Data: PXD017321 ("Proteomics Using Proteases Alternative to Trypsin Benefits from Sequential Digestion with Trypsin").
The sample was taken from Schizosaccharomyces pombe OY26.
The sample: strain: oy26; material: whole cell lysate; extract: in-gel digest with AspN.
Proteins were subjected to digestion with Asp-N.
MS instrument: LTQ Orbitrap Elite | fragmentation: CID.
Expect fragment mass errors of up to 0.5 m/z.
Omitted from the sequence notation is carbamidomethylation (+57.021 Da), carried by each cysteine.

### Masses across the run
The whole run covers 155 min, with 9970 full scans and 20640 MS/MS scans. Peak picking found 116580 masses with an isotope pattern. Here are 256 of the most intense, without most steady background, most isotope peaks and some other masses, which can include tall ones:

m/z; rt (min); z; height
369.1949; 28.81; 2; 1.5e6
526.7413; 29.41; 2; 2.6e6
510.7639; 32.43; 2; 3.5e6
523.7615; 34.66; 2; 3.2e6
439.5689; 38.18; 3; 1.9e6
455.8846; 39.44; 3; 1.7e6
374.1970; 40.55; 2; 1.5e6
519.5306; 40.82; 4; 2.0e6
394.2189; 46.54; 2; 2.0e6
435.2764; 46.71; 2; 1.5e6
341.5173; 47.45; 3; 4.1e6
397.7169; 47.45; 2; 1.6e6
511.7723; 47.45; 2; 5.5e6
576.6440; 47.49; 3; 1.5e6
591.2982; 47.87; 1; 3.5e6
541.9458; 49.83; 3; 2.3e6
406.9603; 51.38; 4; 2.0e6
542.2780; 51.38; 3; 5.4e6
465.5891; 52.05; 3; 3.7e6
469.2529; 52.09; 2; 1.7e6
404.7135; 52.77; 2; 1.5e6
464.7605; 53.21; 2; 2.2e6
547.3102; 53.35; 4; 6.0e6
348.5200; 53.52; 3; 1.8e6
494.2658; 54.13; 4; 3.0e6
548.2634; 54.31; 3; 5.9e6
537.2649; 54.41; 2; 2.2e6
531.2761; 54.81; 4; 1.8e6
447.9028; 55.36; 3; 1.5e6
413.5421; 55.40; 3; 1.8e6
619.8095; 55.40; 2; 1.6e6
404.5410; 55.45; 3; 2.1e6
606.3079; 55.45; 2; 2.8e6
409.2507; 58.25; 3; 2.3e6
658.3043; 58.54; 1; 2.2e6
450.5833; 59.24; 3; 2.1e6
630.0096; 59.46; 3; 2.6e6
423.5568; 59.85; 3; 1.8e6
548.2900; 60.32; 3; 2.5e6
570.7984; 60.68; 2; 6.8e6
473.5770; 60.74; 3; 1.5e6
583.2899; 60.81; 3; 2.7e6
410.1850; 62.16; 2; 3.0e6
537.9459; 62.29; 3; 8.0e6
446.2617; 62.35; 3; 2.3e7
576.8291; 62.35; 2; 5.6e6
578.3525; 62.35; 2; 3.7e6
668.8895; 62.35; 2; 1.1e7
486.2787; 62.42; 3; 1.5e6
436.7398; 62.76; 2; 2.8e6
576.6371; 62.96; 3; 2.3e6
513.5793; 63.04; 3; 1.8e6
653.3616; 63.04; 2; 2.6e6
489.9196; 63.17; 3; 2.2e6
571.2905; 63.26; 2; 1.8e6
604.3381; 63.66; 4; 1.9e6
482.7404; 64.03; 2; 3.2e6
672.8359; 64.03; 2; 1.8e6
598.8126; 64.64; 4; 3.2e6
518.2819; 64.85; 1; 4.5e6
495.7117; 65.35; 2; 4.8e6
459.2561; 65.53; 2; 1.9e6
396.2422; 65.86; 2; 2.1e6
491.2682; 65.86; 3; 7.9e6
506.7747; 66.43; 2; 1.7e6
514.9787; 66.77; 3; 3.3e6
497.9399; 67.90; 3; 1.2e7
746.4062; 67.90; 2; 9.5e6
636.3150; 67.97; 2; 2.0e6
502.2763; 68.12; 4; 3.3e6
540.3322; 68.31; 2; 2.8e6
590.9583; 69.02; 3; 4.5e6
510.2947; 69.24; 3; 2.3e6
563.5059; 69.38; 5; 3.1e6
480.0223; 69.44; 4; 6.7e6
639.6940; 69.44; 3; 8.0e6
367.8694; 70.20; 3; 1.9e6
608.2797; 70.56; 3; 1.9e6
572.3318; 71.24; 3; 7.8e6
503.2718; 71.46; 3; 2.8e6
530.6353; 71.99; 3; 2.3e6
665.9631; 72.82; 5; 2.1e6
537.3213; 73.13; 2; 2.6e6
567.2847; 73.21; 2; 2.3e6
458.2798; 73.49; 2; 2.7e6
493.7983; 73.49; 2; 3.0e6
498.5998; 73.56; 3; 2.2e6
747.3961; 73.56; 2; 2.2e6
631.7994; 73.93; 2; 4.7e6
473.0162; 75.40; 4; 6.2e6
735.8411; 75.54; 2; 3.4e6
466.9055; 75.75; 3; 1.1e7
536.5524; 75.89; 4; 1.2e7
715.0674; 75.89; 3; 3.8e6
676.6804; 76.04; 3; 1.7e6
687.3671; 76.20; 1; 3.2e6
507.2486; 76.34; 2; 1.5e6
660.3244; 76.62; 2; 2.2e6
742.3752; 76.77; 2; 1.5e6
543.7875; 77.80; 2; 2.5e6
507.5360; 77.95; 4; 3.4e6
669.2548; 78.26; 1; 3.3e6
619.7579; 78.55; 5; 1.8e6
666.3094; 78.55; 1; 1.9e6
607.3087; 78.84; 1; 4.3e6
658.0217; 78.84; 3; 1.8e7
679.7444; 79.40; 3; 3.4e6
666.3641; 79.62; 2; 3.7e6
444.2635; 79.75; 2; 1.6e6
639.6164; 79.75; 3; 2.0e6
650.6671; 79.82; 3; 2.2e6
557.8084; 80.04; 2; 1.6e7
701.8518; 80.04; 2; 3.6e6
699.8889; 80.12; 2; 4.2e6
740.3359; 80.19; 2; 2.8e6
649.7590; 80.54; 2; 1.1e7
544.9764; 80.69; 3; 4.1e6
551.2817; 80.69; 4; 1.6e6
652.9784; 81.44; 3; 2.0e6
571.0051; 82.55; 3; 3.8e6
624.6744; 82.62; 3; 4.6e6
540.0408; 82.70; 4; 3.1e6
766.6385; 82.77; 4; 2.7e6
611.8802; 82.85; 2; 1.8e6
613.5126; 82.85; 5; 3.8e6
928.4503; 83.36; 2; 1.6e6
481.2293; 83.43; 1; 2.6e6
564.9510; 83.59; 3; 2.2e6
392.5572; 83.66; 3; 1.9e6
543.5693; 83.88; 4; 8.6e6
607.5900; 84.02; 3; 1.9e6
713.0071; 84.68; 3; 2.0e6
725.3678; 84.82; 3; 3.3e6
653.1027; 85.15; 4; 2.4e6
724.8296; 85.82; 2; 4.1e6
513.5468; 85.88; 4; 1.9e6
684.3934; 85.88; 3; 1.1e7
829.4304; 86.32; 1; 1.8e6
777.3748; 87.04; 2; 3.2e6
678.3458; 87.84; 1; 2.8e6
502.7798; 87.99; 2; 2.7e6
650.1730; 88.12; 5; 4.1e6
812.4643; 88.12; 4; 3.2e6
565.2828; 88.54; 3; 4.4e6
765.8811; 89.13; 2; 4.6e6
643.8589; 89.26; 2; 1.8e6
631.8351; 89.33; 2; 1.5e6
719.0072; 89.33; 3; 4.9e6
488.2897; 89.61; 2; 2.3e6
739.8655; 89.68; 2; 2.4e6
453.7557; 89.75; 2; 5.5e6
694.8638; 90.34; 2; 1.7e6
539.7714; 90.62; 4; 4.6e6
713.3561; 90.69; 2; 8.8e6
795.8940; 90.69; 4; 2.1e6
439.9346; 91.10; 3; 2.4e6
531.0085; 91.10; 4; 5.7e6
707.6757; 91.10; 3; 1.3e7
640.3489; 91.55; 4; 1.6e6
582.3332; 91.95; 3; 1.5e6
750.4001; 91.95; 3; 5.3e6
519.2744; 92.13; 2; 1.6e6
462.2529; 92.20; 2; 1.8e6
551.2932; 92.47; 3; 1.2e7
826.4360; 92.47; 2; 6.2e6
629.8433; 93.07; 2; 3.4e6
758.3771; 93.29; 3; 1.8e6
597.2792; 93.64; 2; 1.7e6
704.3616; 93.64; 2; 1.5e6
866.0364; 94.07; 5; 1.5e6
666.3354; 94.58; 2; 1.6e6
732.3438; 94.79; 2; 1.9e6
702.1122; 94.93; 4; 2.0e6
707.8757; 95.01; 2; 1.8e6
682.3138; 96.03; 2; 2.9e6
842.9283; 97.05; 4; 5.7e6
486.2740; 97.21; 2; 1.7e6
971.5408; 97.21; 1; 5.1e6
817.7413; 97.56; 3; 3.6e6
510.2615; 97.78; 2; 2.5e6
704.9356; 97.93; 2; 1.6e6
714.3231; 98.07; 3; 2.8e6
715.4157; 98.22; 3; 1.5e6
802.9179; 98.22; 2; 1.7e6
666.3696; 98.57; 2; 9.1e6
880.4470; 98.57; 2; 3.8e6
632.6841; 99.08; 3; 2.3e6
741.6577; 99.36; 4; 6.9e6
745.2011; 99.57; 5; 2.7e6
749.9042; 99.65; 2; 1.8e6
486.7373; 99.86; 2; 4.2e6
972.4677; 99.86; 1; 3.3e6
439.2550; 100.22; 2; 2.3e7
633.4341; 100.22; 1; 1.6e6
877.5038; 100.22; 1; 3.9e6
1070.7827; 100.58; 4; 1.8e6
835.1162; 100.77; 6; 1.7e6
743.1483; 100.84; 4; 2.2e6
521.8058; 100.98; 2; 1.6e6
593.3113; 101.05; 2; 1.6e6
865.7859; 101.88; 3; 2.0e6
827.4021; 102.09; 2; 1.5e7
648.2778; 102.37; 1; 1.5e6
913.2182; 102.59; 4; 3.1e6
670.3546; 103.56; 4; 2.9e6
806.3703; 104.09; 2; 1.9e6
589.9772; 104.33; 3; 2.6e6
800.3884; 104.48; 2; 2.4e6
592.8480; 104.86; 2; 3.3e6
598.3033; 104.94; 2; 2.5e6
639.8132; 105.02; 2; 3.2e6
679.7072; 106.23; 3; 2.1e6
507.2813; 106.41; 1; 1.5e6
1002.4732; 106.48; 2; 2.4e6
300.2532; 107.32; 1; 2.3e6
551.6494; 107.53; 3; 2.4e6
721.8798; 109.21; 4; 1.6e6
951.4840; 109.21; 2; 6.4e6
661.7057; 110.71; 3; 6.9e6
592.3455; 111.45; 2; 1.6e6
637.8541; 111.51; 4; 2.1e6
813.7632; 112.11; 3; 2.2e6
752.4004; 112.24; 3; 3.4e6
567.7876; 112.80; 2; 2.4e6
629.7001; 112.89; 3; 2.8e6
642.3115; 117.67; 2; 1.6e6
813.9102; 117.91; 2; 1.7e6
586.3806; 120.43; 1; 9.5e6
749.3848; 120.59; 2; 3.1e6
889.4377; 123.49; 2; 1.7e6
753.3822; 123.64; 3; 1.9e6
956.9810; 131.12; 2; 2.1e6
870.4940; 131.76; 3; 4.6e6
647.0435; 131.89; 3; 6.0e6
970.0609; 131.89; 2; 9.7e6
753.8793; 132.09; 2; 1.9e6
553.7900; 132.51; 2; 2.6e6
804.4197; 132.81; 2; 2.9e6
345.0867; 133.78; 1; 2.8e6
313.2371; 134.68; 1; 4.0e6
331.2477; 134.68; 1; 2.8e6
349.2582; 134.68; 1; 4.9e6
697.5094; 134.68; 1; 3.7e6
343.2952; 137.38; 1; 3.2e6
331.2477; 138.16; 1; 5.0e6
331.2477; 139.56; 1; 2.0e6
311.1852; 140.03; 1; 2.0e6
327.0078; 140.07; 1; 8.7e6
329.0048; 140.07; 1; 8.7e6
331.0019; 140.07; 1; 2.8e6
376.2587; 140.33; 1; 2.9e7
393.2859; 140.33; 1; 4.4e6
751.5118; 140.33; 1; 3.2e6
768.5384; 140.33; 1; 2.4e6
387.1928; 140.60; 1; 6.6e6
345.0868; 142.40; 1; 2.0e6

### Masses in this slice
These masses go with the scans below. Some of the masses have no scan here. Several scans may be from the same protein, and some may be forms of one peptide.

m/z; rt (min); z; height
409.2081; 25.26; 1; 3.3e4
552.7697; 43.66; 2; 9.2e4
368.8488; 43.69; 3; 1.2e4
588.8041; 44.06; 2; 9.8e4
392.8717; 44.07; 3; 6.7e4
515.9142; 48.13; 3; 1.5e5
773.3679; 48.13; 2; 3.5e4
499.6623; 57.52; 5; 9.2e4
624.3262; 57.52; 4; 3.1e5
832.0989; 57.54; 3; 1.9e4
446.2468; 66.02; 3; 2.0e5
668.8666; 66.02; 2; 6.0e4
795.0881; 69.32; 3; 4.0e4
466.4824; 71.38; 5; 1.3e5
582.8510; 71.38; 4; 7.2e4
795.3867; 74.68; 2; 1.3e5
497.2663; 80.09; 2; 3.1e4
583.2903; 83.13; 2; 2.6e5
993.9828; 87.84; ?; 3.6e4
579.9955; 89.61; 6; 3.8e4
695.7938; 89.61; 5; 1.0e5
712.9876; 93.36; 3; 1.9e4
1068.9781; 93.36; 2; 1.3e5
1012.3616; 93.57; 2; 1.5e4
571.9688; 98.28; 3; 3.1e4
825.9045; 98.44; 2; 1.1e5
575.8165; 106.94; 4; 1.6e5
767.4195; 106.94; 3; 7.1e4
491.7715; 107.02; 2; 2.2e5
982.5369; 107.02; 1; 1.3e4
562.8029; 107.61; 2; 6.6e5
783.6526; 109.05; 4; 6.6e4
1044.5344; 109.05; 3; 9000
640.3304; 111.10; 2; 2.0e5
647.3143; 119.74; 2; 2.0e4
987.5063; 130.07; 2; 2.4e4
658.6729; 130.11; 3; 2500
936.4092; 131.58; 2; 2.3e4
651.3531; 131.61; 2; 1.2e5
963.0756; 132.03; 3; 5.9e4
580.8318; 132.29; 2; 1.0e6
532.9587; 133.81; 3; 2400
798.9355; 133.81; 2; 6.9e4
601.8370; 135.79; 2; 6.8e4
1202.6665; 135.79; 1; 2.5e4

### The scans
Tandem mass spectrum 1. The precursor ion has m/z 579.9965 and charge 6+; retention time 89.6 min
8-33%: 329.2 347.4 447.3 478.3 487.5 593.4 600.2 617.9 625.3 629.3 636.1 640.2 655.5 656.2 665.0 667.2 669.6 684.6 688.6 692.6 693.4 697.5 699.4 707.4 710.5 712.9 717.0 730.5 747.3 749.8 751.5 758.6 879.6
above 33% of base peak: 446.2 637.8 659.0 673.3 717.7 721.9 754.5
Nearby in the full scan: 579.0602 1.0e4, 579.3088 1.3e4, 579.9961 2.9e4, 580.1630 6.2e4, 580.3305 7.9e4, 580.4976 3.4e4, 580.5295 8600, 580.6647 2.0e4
Proposed peptide: DALVKYMRKQLLPTVKPISKDTLENFVEKA - 0.90
Explained peaks:
ion	m/z
y3-H2O	329.2
y4	446.2
y4 13C	447.3
y5	593.4
b16+++	629.3
b18+++	699.4
y6	707.4
b12++	730.5

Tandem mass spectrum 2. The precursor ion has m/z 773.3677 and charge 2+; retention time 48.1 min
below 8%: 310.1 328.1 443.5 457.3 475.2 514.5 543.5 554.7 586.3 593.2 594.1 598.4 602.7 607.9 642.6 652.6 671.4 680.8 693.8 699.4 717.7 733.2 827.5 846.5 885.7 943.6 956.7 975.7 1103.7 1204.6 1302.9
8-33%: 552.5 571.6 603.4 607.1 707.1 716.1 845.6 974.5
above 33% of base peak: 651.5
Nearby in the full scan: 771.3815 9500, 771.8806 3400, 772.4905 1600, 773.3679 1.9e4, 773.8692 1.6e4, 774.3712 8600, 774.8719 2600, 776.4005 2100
Proposed peptide: DEPTEEEIKKGEAA - 0.99
Explained peaks:
ion	m/z
y5-H2O	457.3
y5	475.2
y10++	552.5
y6-NH3	586.3
y6	603.4
y12++	651.5
y7-NH3	699.4
y13-H2O++	707.1
y13++	716.1
y8-H2O	827.5
y8	845.6
y8 13C	846.5
b8	943.6
y9	974.5
y9 13C	975.7
y10	1103.7
y11	1204.6

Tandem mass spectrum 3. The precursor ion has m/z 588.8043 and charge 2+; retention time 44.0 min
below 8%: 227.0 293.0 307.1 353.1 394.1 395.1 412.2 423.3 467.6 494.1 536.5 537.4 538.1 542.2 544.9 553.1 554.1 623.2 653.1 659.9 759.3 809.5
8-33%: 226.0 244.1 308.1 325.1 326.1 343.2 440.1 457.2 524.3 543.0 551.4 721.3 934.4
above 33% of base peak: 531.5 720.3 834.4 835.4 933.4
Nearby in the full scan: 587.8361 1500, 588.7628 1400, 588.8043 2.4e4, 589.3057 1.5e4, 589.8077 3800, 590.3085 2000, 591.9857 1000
Proposed peptide: DKVNPVRYEG - 0.99
Explained peaks:
ion	m/z
b2-H2O	226.0
b2	244.1
b3-H2O	325.1
b3	343.2
b4-NH3	440.1
b4	457.2
y4	524.3
y9++	531.5
b9++	551.4
y5	623.2
y6	720.3
y6 13C	721.3
b7	809.5
y7	834.4
y7 13C	835.4
y8	933.4
y8 13C	934.4

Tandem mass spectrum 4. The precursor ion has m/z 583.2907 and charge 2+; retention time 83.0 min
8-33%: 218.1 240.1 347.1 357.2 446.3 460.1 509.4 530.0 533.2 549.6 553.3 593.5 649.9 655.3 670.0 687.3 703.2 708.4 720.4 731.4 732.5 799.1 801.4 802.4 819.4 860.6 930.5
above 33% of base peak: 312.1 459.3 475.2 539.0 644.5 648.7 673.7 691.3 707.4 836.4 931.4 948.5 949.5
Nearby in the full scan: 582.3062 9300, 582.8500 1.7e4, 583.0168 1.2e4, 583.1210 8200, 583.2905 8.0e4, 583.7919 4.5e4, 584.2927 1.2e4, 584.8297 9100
Relative to scan 1, the neutral mass is about 2309.37 Da lighter. The peaks in common include scan 1's y4, y5 and y6.
Proposed peptide: DTLENFVEKA - 0.99
Explained peaks:
ion	m/z
y2	218.1
b3-H2O	312.1
y3	347.1
y4	446.3
b4	459.3
y8++	475.2
b9++	539.0
y5	593.5
y6	707.4
y6 13C	708.4
b6	720.4
b7-H2O	801.4
b7-NH3	802.4
b7	819.4
y7	836.4
b8-H2O	930.5
b8	948.5
y8	949.5

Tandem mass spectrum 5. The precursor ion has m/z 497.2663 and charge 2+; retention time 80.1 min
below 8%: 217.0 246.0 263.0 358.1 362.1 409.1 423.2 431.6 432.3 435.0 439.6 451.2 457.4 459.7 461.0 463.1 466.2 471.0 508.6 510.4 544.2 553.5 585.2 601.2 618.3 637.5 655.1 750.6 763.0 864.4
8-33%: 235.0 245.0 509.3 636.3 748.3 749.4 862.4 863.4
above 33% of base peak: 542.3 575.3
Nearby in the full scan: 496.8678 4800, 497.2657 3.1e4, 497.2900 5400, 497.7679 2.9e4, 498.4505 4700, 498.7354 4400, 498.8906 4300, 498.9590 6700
Proposed peptide: DELKVYNL - 0.99
Explained peaks:
ion	m/z
a2	217.0
b2	245.0
b3	358.1
y3	409.1
b5	585.2
y5-H2O	618.3
y5	636.3
b6	748.3
y6	749.4
y6 13C	750.6
b7	862.4

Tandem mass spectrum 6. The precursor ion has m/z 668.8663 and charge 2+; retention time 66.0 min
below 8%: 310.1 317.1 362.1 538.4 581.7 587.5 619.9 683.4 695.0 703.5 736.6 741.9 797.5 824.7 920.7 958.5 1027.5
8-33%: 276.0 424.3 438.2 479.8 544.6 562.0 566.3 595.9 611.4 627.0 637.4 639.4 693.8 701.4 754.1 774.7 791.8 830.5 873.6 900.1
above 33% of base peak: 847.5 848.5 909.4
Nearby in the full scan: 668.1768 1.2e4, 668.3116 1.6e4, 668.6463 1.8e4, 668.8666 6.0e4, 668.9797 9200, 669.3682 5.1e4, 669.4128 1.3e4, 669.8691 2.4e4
Proposed peptide: DVFQPLAKKYQ - 0.99
Explained peaks:
ion	m/z
y2	310.1
b3	362.1
y7++	424.3
y3	438.2
y9++	562.0
y4	566.3
b10++	595.9
y10++	611.4
y5	637.4
b6-NH3	683.4
y7-NH3	830.5
y7	847.5
y7 13C	848.5
y8-NH3	958.5
b9	1027.5

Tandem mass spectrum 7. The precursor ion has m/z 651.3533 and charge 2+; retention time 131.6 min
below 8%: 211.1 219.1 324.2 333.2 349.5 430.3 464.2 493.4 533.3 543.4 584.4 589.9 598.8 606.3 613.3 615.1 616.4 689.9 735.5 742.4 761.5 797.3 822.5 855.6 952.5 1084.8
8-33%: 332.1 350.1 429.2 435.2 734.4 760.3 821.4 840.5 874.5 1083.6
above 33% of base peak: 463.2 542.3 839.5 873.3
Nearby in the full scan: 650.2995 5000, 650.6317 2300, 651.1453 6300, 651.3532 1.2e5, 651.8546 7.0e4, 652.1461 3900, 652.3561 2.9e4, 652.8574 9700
Proposed peptide: DSFIPEALPILS - 0.99
Explained peaks:
ion	m/z
y2	219.1
b3-H2O or y3	332.1
b3	350.1
y4	429.2
y4 13C	430.3
a4	435.2
b4	463.2
b4 13C	464.2
y5	542.3
y5 13C	543.4
y6	613.3
b7	760.3
y8-H2O	821.4
y8-H2O 13C	822.5
y8	839.5
y8 13C	840.5
b8	873.3
b8 13C	874.5
b10	1083.6

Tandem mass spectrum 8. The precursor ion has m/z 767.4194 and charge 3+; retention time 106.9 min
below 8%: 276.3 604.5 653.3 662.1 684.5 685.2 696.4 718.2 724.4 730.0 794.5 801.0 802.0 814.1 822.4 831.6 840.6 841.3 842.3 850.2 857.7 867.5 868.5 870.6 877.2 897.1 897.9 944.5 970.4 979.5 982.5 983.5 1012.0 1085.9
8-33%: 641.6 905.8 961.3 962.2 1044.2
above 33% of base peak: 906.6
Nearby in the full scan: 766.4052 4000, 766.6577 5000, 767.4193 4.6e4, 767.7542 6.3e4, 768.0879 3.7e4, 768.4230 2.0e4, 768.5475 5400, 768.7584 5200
Proposed peptide: DVFQPLAKKYQDTLRFAFL - 0.90
Explained peaks:
ion	m/z
y5	653.3
y13++	801.0
y14++	857.7
y7	867.5
y15++	905.8
y16-H2O++ or y16-NH3++	961.3
y8	982.5
y8 13C	983.5

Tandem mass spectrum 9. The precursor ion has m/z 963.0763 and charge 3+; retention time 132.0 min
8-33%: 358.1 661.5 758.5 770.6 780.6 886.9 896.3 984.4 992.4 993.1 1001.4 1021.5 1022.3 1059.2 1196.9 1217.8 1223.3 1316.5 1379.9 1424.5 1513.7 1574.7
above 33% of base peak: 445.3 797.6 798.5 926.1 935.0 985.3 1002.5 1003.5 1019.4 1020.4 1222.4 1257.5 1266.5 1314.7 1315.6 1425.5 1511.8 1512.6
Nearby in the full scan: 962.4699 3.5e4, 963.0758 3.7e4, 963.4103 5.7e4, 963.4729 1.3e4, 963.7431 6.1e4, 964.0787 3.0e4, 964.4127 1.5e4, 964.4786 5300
Proposed peptide: DSFFNFFNPPTPPSEEDEESESPEL - 0.90
Explained peaks:
ion	m/z
y3	358.1
y4	445.3
y6	661.5
b6	758.5
b14++	798.5
b17++	985.3
b8-H2O	1001.4
b8-NH3	1002.5
b8	1019.4
b8 13C	1020.4
b21++	1222.4
b11	1314.7
b11 13C	1315.6
y12	1379.9

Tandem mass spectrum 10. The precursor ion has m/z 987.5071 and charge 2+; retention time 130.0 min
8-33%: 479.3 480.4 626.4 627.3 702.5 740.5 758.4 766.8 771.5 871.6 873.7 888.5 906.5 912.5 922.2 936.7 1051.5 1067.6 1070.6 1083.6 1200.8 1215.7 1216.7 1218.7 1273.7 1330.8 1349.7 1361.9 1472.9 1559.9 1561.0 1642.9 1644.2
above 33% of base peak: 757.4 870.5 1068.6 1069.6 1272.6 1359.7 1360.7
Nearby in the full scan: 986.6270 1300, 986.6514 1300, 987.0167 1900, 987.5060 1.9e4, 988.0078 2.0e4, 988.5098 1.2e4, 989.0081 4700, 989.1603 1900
Proposed peptide: DISVSISGFPTIMFFKAN - 0.99
Explained peaks:
ion	m/z
y4	479.3
y5	626.4
b7	702.5
y6-NH3	740.5
y6	757.4
y6 13C	758.4
y14-H2O++	771.5
y7	870.5
y16++	873.7
b9-H2O	888.5
b9	906.5
y9	1068.6
y9 13C	1069.6
y10	1215.7
y10 13C	1216.7
y11	1272.6
y11 13C	1273.7
b13-H2O	1330.8
y12	1359.7
y13	1472.9
y14	1559.9
b15	1642.9

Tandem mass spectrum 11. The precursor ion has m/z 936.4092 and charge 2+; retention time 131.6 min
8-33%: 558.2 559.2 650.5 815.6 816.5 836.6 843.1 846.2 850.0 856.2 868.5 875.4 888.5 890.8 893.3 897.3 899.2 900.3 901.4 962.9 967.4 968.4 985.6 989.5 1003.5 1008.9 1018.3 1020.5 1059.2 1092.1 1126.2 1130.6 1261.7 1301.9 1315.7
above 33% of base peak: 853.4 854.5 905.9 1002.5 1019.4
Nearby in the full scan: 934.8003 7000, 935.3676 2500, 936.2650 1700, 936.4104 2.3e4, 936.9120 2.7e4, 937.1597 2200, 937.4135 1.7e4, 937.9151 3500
Proposed peptide: DSFFNFFNPPTPPSEE - 0.70
Explained peaks:
ion	m/z
y5	558.2
y8	853.4
y8 13C	854.5
b7-NH3	888.5
y9	967.4
b8	1019.4
b8 13C	1020.5
y11	1261.7

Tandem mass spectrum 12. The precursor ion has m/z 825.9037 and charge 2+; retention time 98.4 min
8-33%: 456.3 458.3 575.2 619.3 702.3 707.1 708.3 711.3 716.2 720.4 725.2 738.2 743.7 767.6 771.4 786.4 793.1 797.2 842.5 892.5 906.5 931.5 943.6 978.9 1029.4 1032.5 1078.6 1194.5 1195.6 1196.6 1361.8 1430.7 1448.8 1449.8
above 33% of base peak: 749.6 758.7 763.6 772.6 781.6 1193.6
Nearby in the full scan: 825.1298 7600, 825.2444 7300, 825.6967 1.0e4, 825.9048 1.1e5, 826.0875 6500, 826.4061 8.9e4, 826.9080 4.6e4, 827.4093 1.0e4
Proposed peptide: DKLVYTGDWDPASIA - 0.99
Explained peaks:
ion	m/z
b4	456.3
y5	458.3
b5	619.3
b6	720.4
b14++	781.6
b8	892.5
y9	931.5
y10	1032.5
b9	1078.6
b10	1193.6
b10 13C	1194.5
y11	1195.6
y11 13C	1196.6
b12	1361.8
b13-H2O	1430.7
b13	1448.8
b13 13C	1449.8

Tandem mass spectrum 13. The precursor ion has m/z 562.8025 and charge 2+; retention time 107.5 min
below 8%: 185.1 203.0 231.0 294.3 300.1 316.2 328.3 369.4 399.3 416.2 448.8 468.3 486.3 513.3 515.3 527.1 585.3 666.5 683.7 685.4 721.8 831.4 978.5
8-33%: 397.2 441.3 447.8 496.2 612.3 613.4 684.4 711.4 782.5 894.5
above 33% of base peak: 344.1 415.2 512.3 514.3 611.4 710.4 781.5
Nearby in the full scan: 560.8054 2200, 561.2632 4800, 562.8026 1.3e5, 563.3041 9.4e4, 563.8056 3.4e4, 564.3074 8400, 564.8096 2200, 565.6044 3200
Proposed peptide: DDLAVVAFFK - 0.99
Explained peaks:
ion	m/z
a2	203.0
b2	231.0
y2	294.3
a3	316.2
b3	344.1
b4-H2O	397.2
b4	415.2
b4 13C	416.2
y3	441.3
y8++	447.8
a5	486.3
b5-H2O	496.2
y4	512.3
y4 13C	513.3
b5	514.3
b5 13C	515.3
a6	585.3
y5	611.4
y5 13C	612.3
b6	613.4
b7	684.4
b7 13C	685.4
y6	710.4
y6 13C	711.4
y7	781.5
y7 13C	782.5
b8	831.4
y8	894.5
b9	978.5

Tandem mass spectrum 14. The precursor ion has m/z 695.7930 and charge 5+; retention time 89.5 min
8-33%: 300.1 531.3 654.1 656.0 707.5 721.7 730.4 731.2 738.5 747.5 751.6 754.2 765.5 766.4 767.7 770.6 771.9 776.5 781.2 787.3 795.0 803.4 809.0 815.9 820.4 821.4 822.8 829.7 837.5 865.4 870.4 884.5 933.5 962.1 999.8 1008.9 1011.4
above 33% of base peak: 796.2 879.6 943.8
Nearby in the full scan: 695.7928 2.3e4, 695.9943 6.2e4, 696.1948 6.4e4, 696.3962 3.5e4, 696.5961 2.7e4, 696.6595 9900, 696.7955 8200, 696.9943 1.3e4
Proposed peptide: DALVKYMRKQLLPTVKPISKDTLENFVEKA - 0.90
Explained peaks:
ion	m/z
b3	300.1
y6	707.5
b12++	730.4
y13++	747.5
y14++	796.2
b14++	829.7
y18++	1008.9

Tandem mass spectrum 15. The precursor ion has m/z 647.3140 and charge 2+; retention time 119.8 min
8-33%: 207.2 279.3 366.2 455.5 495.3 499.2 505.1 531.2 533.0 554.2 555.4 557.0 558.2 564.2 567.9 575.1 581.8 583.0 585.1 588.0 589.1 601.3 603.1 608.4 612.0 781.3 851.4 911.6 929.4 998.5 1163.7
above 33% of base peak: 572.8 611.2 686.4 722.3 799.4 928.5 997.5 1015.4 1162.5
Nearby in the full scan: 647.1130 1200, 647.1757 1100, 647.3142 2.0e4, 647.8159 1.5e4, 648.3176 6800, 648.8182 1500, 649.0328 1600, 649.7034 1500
Proposed peptide: EEALENLESFI - 0.99
Explained peaks:
ion	m/z
y2	279.3
y3	366.2
y4	495.3
b5-H2O	554.2
y5	608.4
b6	686.4
y6	722.3
b7	799.4
y7	851.4
b8	928.5
b8 13C	929.4
b9-H2O	997.5
b9-H2O 13C	998.5
b9	1015.4
b10	1162.5
b10 13C	1163.7

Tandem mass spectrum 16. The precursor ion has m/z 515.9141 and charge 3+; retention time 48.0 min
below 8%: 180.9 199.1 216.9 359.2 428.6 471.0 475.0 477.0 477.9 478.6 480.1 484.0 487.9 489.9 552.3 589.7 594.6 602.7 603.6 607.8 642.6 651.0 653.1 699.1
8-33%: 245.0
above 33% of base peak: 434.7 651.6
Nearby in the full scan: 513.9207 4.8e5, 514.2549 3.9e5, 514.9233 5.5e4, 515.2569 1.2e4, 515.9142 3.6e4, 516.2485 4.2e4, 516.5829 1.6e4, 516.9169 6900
Proposed peptide: DEPTEEEIKKGEAA - 0.99
Explained peaks:
ion	m/z
a2	216.9
b2	245.0
y12+++	434.7
y11++	602.7
y12++	651.6

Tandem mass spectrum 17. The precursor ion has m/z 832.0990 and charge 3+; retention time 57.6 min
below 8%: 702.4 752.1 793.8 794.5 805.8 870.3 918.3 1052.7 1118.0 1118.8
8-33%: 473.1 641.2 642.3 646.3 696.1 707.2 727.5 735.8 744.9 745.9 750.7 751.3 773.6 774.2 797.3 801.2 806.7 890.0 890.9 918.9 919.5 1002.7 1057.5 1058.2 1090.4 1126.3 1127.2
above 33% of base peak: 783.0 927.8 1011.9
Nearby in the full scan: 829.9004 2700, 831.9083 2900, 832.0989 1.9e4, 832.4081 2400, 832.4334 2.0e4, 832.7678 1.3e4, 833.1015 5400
Proposed peptide: DKHASFEPIKKEKESVPAPDLE - 0.90
Explained peaks:
ion	m/z
y4	473.1
y6	641.2
y6 13C	642.3
b19+++	707.2
y13++	735.8
y20+++	751.3
b21+++ or y14-H2O++	783.0
y21+++	793.8
b7-H2O	797.3
b16++	927.8
b18-H2O++	1002.7
b18++	1011.9
y19++	1057.5
y20++	1126.3

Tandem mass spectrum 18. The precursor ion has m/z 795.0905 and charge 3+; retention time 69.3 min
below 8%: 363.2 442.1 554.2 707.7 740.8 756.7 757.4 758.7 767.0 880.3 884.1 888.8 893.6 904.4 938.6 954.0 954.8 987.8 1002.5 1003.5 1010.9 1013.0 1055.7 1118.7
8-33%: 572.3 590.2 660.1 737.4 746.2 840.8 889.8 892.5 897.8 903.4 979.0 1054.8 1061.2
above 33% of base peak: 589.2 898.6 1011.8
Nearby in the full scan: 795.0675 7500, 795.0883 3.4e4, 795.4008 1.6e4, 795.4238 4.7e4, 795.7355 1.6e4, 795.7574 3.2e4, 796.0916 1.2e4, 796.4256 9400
Proposed peptide: DFVDGKLQPKIKSQPIPESQE - 0.90
Explained peaks:
ion	m/z
y3	363.2
y5-NH3 or y10++	572.3
y5	589.2
y5 13C	590.2
y13++	740.8
b20+++	746.2
b7-H2O	757.4
b16++	897.8
b8	903.4
b8 13C	904.4
y17++	954.0
y18++	1011.8
b19++	1054.8
y19++	1061.2
b20++	1118.7

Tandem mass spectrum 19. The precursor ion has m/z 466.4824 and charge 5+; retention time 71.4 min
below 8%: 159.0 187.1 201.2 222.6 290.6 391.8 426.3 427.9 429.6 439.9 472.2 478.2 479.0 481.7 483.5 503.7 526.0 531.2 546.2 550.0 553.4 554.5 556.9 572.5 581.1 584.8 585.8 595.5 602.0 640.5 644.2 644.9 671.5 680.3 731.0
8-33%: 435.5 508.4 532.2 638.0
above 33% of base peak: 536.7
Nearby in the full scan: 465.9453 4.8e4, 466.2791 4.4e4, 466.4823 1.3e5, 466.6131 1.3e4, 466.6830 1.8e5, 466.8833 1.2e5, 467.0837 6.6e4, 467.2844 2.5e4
Proposed peptide: DALVKYMRKQLLPTVKPISK - 0.90
Explained peaks:
ion	m/z
b2	187.1
y8++	435.5
y5-H2O	554.5
y5	572.5
y6	671.5

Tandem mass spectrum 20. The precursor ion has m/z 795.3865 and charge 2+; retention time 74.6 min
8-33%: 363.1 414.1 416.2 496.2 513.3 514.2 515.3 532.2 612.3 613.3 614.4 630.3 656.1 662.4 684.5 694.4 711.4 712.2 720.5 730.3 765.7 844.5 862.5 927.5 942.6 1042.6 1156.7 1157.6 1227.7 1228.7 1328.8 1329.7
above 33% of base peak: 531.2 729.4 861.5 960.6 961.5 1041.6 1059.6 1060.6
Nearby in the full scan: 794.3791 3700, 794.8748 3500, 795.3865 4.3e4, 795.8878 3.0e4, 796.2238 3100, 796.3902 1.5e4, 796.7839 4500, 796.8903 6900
Proposed peptide: DDSNVVVAKIDATEN - 0.99
Explained peaks:
ion	m/z
y3	363.1
b4-H2O	414.1
y4-H2O	416.2
b5-H2O	513.3
b5-NH3	514.2
b5-NH3 13C	515.3
b5	531.2
b6-H2O	612.3
b6-NH3	613.3
b6-NH3 13C	614.4
b6	630.3
y6	662.4
b7-H2O	711.4
b7	729.4
b7 13C	730.3
y8-NH3	844.5
y8	861.5
y8 13C	862.5
y9-H2O	942.6
y9	960.6
y9 13C	961.5
b10	1041.6
y10	1059.6
y10 13C	1060.6
b11	1156.7
b11 13C	1157.6
b12	1227.7
b12 13C	1228.7
b13	1328.8
b13 13C	1329.7

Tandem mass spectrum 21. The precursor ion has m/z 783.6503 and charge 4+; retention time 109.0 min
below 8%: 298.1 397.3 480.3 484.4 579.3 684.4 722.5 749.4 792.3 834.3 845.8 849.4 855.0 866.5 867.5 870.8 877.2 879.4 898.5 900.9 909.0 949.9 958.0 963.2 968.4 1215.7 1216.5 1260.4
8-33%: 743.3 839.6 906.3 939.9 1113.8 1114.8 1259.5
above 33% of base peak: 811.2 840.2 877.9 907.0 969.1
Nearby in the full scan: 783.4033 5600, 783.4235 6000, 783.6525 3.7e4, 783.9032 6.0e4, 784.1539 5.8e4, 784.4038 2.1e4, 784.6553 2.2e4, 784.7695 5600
Proposed peptide: DISVSISGFPTIMFFKANDKVNPVRYEG - 0.90
Explained peaks:
ion	m/z
b3-H2O	298.1
b4-H2O	397.3
b5-H2O	484.4
b7-H2O	684.4
y21+++	811.2
y7	834.3
y22+++	840.2
y23+++	877.9
b9	906.3
y24+++	907.0
y25+++	939.9
y16++	958.0
y19++	1113.8
y21++	1215.7
y22++	1259.5

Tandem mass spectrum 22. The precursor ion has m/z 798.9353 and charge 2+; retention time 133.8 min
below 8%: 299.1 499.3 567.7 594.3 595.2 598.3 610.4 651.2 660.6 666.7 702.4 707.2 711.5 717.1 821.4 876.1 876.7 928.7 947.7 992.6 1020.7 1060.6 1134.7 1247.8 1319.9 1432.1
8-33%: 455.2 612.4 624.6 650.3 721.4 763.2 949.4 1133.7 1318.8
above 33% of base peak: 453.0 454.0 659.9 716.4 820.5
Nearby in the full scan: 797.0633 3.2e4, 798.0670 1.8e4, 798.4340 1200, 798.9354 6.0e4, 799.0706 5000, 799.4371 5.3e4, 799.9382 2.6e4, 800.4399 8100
Proposed peptide: DPNPLLAVEALNAIF - 0.98
Explained peaks:
ion	m/z
a3	299.1
b6	650.3
b6 13C	651.2
b7	721.4
b8	820.5
b8 13C	821.4
b9	949.4
a10	992.6
b10	1020.7
y10	1060.6
b11	1133.7
b11 13C	1134.7
b12	1247.8
b13	1318.8
b13 13C	1319.9

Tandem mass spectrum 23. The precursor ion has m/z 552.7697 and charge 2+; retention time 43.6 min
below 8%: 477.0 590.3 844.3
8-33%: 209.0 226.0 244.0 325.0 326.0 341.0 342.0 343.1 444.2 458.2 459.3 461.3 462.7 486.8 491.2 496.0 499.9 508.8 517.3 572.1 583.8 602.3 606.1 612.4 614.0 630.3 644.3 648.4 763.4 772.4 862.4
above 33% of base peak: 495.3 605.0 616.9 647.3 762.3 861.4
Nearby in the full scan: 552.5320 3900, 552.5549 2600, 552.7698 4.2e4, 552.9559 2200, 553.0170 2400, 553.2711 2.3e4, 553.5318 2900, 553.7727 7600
Proposed peptide: DKVDWKENA - 0.99
Explained peaks:
ion	m/z
b2-H2O	226.0
b2	244.0
b3	343.1
y4-NH3	444.2
b4	458.2
b4 13C	459.3
y4	461.3
y8++	495.3
y5-NH3	630.3
b5	644.3
y5	647.3
y5 13C	648.4
y6	762.3
y6 13C	763.4
b6	772.4
y7-NH3	844.3
y7	861.4
y7 13C	862.4

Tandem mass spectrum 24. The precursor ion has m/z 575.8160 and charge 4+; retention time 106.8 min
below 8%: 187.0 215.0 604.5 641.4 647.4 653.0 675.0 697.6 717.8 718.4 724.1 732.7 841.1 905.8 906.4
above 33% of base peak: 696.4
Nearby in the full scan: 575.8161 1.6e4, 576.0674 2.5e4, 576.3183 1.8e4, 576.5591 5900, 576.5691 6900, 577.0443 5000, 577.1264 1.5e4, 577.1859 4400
Proposed peptide: DVFQPLAKKYQDTLRFAFL - 0.90
Explained peaks:
ion	m/z
a2	187.0
y15+++	604.5
b17+++	675.0
y17+++	696.4
y15++	906.4

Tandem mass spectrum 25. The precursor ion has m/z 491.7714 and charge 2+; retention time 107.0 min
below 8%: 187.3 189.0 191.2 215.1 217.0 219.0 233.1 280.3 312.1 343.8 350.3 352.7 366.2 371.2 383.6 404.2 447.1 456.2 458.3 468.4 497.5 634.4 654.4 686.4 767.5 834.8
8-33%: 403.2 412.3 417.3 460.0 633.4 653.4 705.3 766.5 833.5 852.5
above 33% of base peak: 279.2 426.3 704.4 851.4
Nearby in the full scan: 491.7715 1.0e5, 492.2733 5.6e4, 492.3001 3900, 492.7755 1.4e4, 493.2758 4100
Proposed peptide: DTLRFAFL - 0.99
Explained peaks:
ion	m/z
a2	189.0
b2	217.0
y2	279.2
b3-H2O	312.1
y3	350.3
b7-H2O++	417.3
b7++	426.3
a4	458.3
b5	633.4
b5 13C	634.4
y5	653.4
y5 13C	654.4
b6-H2O	686.4
b6	704.4
b6 13C	705.3
y6	766.5
y6 13C	767.5
b7-H2O	833.5
b7	851.4
b7 13C	852.5

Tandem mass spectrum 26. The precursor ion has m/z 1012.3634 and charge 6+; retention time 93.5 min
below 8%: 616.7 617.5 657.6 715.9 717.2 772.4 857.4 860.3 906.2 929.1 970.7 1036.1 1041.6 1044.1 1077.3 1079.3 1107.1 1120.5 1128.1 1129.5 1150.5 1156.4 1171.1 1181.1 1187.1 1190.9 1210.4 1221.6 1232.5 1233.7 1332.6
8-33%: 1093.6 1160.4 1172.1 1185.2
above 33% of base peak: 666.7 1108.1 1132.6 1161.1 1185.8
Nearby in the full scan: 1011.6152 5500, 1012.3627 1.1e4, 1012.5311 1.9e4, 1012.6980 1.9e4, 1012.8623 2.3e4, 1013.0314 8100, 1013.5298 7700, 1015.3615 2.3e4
Proposed peptide: unknown

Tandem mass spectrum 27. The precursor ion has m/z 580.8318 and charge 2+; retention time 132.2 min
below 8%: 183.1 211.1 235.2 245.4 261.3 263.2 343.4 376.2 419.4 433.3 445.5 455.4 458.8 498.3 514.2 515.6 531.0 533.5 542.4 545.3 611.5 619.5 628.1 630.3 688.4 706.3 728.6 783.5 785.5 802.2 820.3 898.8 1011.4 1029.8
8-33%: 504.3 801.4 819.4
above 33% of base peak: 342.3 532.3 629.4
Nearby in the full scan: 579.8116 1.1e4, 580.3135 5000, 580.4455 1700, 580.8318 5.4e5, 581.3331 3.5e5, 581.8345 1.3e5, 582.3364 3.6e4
Proposed peptide: DFIGVSSIPLL - 0.99
Explained peaks:
ion	m/z
a2	235.2
y3	342.3
b3	376.2
b4	433.3
y4	455.4
a5	504.3
b5-H2O	514.2
b5	532.3
b5 13C	533.5
y6-H2O	611.5
b6	619.5
y6	629.4
y6 13C	630.3
b7-H2O	688.4
b7	706.3
y7	728.6
y8	785.5
b8-H2O	801.4
b8-H2O 13C	802.2
b8	819.4
b8 13C	820.3

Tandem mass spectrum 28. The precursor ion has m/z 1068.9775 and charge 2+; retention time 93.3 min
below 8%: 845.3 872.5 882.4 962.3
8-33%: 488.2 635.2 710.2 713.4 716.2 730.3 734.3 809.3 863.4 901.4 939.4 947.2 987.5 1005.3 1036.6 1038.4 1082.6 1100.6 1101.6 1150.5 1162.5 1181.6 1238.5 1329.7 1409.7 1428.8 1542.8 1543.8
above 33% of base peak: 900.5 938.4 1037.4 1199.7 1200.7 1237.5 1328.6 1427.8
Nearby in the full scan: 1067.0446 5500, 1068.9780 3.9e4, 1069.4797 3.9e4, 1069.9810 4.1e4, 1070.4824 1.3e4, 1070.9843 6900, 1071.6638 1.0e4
Proposed peptide: DELEKDGISLVEVDCTEEG - 0.99
Explained peaks:
ion	m/z
y6	710.2
b6-NH3	713.4
b6	730.3
y7	809.3
a8	872.5
b8-H2O	882.4
b8	900.5
b8 13C	901.4
y8	938.4
y8 13C	939.4
y17++	947.2
b9	987.5
y9	1037.4
y9 13C	1038.4
b10	1100.6
b10 13C	1101.6
y10	1150.5
b11-H2O	1181.6
b11	1199.7
b11 13C	1200.7
y11	1237.5
y11 13C	1238.5
b12	1328.6
b12 13C	1329.7
b13-H2O	1409.7
b13	1427.8
b13 13C	1428.8
b14	1542.8
b14 13C	1543.8

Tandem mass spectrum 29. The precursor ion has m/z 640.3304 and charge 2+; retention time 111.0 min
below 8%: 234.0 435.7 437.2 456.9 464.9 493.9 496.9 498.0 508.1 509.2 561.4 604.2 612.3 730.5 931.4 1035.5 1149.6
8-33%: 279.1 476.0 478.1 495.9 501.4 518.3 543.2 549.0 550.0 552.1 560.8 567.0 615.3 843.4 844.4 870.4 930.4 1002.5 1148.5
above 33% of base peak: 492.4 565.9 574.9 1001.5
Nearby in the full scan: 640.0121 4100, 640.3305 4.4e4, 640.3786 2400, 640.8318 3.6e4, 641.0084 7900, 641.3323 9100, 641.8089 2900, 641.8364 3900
Proposed peptide: DRTLEDLSAFI - 0.99
Explained peaks:
ion	m/z
y2	279.1
y4	437.2
b9-H2O++	492.4
b9++	501.4
b10-H2O++	565.9
b10++	574.9
b5	615.3
b6	730.5
b7	843.4
b7 13C	844.4
b8	930.4
b8 13C	931.4
b9	1001.5
b9 13C	1002.5
b10	1148.5
b10 13C	1149.6

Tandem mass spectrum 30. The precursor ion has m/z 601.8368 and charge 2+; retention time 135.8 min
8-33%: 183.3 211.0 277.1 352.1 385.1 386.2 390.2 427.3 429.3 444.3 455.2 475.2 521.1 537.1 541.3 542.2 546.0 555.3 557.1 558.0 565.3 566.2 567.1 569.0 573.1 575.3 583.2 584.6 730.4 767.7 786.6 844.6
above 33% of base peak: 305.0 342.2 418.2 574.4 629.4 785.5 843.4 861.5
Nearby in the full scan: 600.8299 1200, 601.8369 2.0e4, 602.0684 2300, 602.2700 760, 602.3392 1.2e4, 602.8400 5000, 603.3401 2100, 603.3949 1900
Relative to scan 27, the neutral mass is about 42.01 Da heavier. The peaks in common include that scan's y3, y6 and y8. Moved by the same mass: that scan's b3 to 418.2, b4 to 475.2, b5 to 574.4, b8 to 861.5.
Proposed peptide: (ac)-DFIGVSSIPLL - 0.85
Explained peaks:
ion	m/z
a2	277.1
b2	305.0
y3	342.2
a3	390.2
b3	418.2
b4	475.2
y5	542.2
b5	574.4
b5 13C	575.3
y6	629.4
b7-H2O	730.4
y8	785.5
y8 13C	786.6
b8-H2O	843.4
b8	861.5

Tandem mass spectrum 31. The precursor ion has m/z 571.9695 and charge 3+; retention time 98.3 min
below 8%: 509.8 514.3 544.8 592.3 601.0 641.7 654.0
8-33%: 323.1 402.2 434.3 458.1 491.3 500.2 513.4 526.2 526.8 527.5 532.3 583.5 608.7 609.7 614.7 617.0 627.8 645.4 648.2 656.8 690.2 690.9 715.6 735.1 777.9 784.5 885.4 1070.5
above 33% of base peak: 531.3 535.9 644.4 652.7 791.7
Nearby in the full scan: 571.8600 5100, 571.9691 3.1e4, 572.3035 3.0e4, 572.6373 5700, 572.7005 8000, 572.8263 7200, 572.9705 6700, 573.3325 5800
Proposed peptide: DSLHFALTNALERLN - 0.99
Explained peaks:
ion	m/z
y3	402.2
b8-H2O++	434.3
b9-H2O++	491.3
b9++	500.2
y9-H2O++ or y4-H2O	513.4
b10-H2O++	526.8
y4	531.3
y4 13C	532.3
b10++	535.9
b11-H2O++	583.5
b11++	592.3
y5	644.4
y5 13C	645.4
b12++	656.8
y12-H2O++	690.9
b13++	735.1
b7	784.5
b14++	791.7
b8	885.4
b10	1070.5

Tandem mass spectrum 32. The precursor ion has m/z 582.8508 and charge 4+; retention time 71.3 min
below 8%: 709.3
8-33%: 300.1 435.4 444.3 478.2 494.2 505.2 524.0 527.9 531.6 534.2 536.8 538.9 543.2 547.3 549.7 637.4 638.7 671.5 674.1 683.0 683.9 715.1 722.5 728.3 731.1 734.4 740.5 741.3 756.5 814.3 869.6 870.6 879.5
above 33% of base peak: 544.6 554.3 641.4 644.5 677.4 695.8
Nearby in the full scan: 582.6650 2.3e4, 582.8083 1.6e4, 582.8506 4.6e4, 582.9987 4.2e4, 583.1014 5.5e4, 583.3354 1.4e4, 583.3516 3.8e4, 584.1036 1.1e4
Proposed peptide: DALVKYMRKQLLPTVKPISK - 0.99
Explained peaks:
ion	m/z
b3	300.1
y8++	435.4
y4	444.3
y16+++	644.5
y6	671.5
b11++	674.1
y17+++	677.4
y18+++	715.1
y8	869.6
b15++	879.5

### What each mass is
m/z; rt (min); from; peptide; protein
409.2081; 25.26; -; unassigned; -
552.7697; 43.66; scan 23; DKVDWKENA; SPCC364.06
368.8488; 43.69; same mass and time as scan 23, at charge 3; DKVDWKENA; SPCC364.06
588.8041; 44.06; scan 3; DKVNPVRYEG; SPAC1F5.02
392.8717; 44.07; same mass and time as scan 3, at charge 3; DKVNPVRYEG; SPAC1F5.02
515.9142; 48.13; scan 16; DEPTEEEIKKGEAA; SPCC364.06
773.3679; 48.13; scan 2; DEPTEEEIKKGEAA; SPCC364.06
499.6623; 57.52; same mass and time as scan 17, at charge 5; DKHASFEPIKKEKESVPAPDLE; SPAC1F5.02
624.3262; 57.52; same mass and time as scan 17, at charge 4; DKHASFEPIKKEKESVPAPDLE; SPAC1F5.02
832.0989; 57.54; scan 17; DKHASFEPIKKEKESVPAPDLE; SPAC1F5.02
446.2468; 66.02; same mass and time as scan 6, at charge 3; DVFQPLAKKYQ; SPAC1F5.02
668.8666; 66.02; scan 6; DVFQPLAKKYQ; SPAC1F5.02
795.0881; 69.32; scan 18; DFVDGKLQPKIKSQPIPESQE; SPAC1F5.02
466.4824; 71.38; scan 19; DALVKYMRKQLLPTVKPISK; SPAC1F5.02
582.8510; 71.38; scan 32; DALVKYMRKQLLPTVKPISK; SPAC1F5.02
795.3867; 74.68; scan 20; DDSNVVVAKIDATEN; SPAC1F5.02
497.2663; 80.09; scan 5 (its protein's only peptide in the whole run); DELKVYNL; SPBC1711.16 (rests on one peptide)
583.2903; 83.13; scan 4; DTLENFVEKA; SPAC1F5.02
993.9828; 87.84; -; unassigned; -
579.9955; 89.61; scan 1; DALVKYMRKQLLPTVKPISKDTLENFVEKA; SPAC1F5.02
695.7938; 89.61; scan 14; DALVKYMRKQLLPTVKPISKDTLENFVEKA; SPAC1F5.02
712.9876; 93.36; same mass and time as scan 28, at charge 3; DELEKDGISLVEVDCTEEG; SPAC1F5.02
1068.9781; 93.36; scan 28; DELEKDGISLVEVDCTEEG; SPAC1F5.02
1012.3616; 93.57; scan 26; unassigned; -
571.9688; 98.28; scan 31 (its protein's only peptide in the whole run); DSLHFALTNALERLN; SPBC4F6.05c (rests on one peptide)
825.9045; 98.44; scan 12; DKLVYTGDWDPASIA; SPAC1F5.02
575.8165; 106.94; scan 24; DVFQPLAKKYQDTLRFAFL; SPAC1F5.02
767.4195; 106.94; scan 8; DVFQPLAKKYQDTLRFAFL; SPAC1F5.02
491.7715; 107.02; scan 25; DTLRFAFL; SPAC1F5.02
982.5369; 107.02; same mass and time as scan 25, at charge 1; DTLRFAFL; SPAC1F5.02
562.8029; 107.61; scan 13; DDLAVVAFFK; SPAC1F5.02
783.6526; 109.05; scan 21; DISVSISGFPTIMFFKANDKVNPVRYEG; SPAC1F5.02
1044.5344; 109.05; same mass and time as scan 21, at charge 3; DISVSISGFPTIMFFKANDKVNPVRYEG; SPAC1F5.02
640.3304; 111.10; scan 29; DRTLEDLSAFI; SPAC1F5.02
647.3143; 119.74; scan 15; EEALENLESFI; syo2
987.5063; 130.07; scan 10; DISVSISGFPTIMFFKAN; SPAC1F5.02
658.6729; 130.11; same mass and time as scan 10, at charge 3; DISVSISGFPTIMFFKAN; SPAC1F5.02
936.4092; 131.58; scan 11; DSFFNFFNPPTPPSEE (uncertain); SPCC364.06, if the peptide is right
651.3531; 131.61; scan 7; DSFIPEALPILS; syo2
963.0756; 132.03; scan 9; DSFFNFFNPPTPPSEEDEESESPEL; SPCC364.06
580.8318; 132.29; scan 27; DFIGVSSIPLL; SPAC1F5.02
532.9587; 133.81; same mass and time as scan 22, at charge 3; DPNPLLAVEALNAIF; syo2
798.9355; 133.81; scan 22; DPNPLLAVEALNAIF; syo2
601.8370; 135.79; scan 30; (ac)-DFIGVSSIPLL; SPAC1F5.02
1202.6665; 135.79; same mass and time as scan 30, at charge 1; (ac)-DFIGVSSIPLL; SPAC1F5.02

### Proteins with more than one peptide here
- Scans 1, 3, 4, 6, 8, 10, 12, 13, 14, 17, 18, 19, 20, 21, 24, 25, 27, 28, 29, 30 and 32: 17 peptides of Putative protein disulfide-isomerase C1F5.02 (SPAC1F5.02, Q10057). These scans cover residues 66-84, 117-156, 208-233, 267-285, 335-355 and 404-479 of its 492 residues.
- Scans 2, 9, 16 and 23: 3 peptides of Putative nucleosome assembly protein C364.06 (SPCC364.06, O59797). These scans cover residues 126-139, 247-255 and 284-308 of its 393 residues. Scan 11 may belong here too.
- Scans 7, 15 and 22: 3 peptides of Armadillo repeat protein involved in nucleocytoplasmic transport Syo2 (syo2, Q9P7W7). These scans cover residues 286-297, 580-594 and 645-655 of its 664 residues.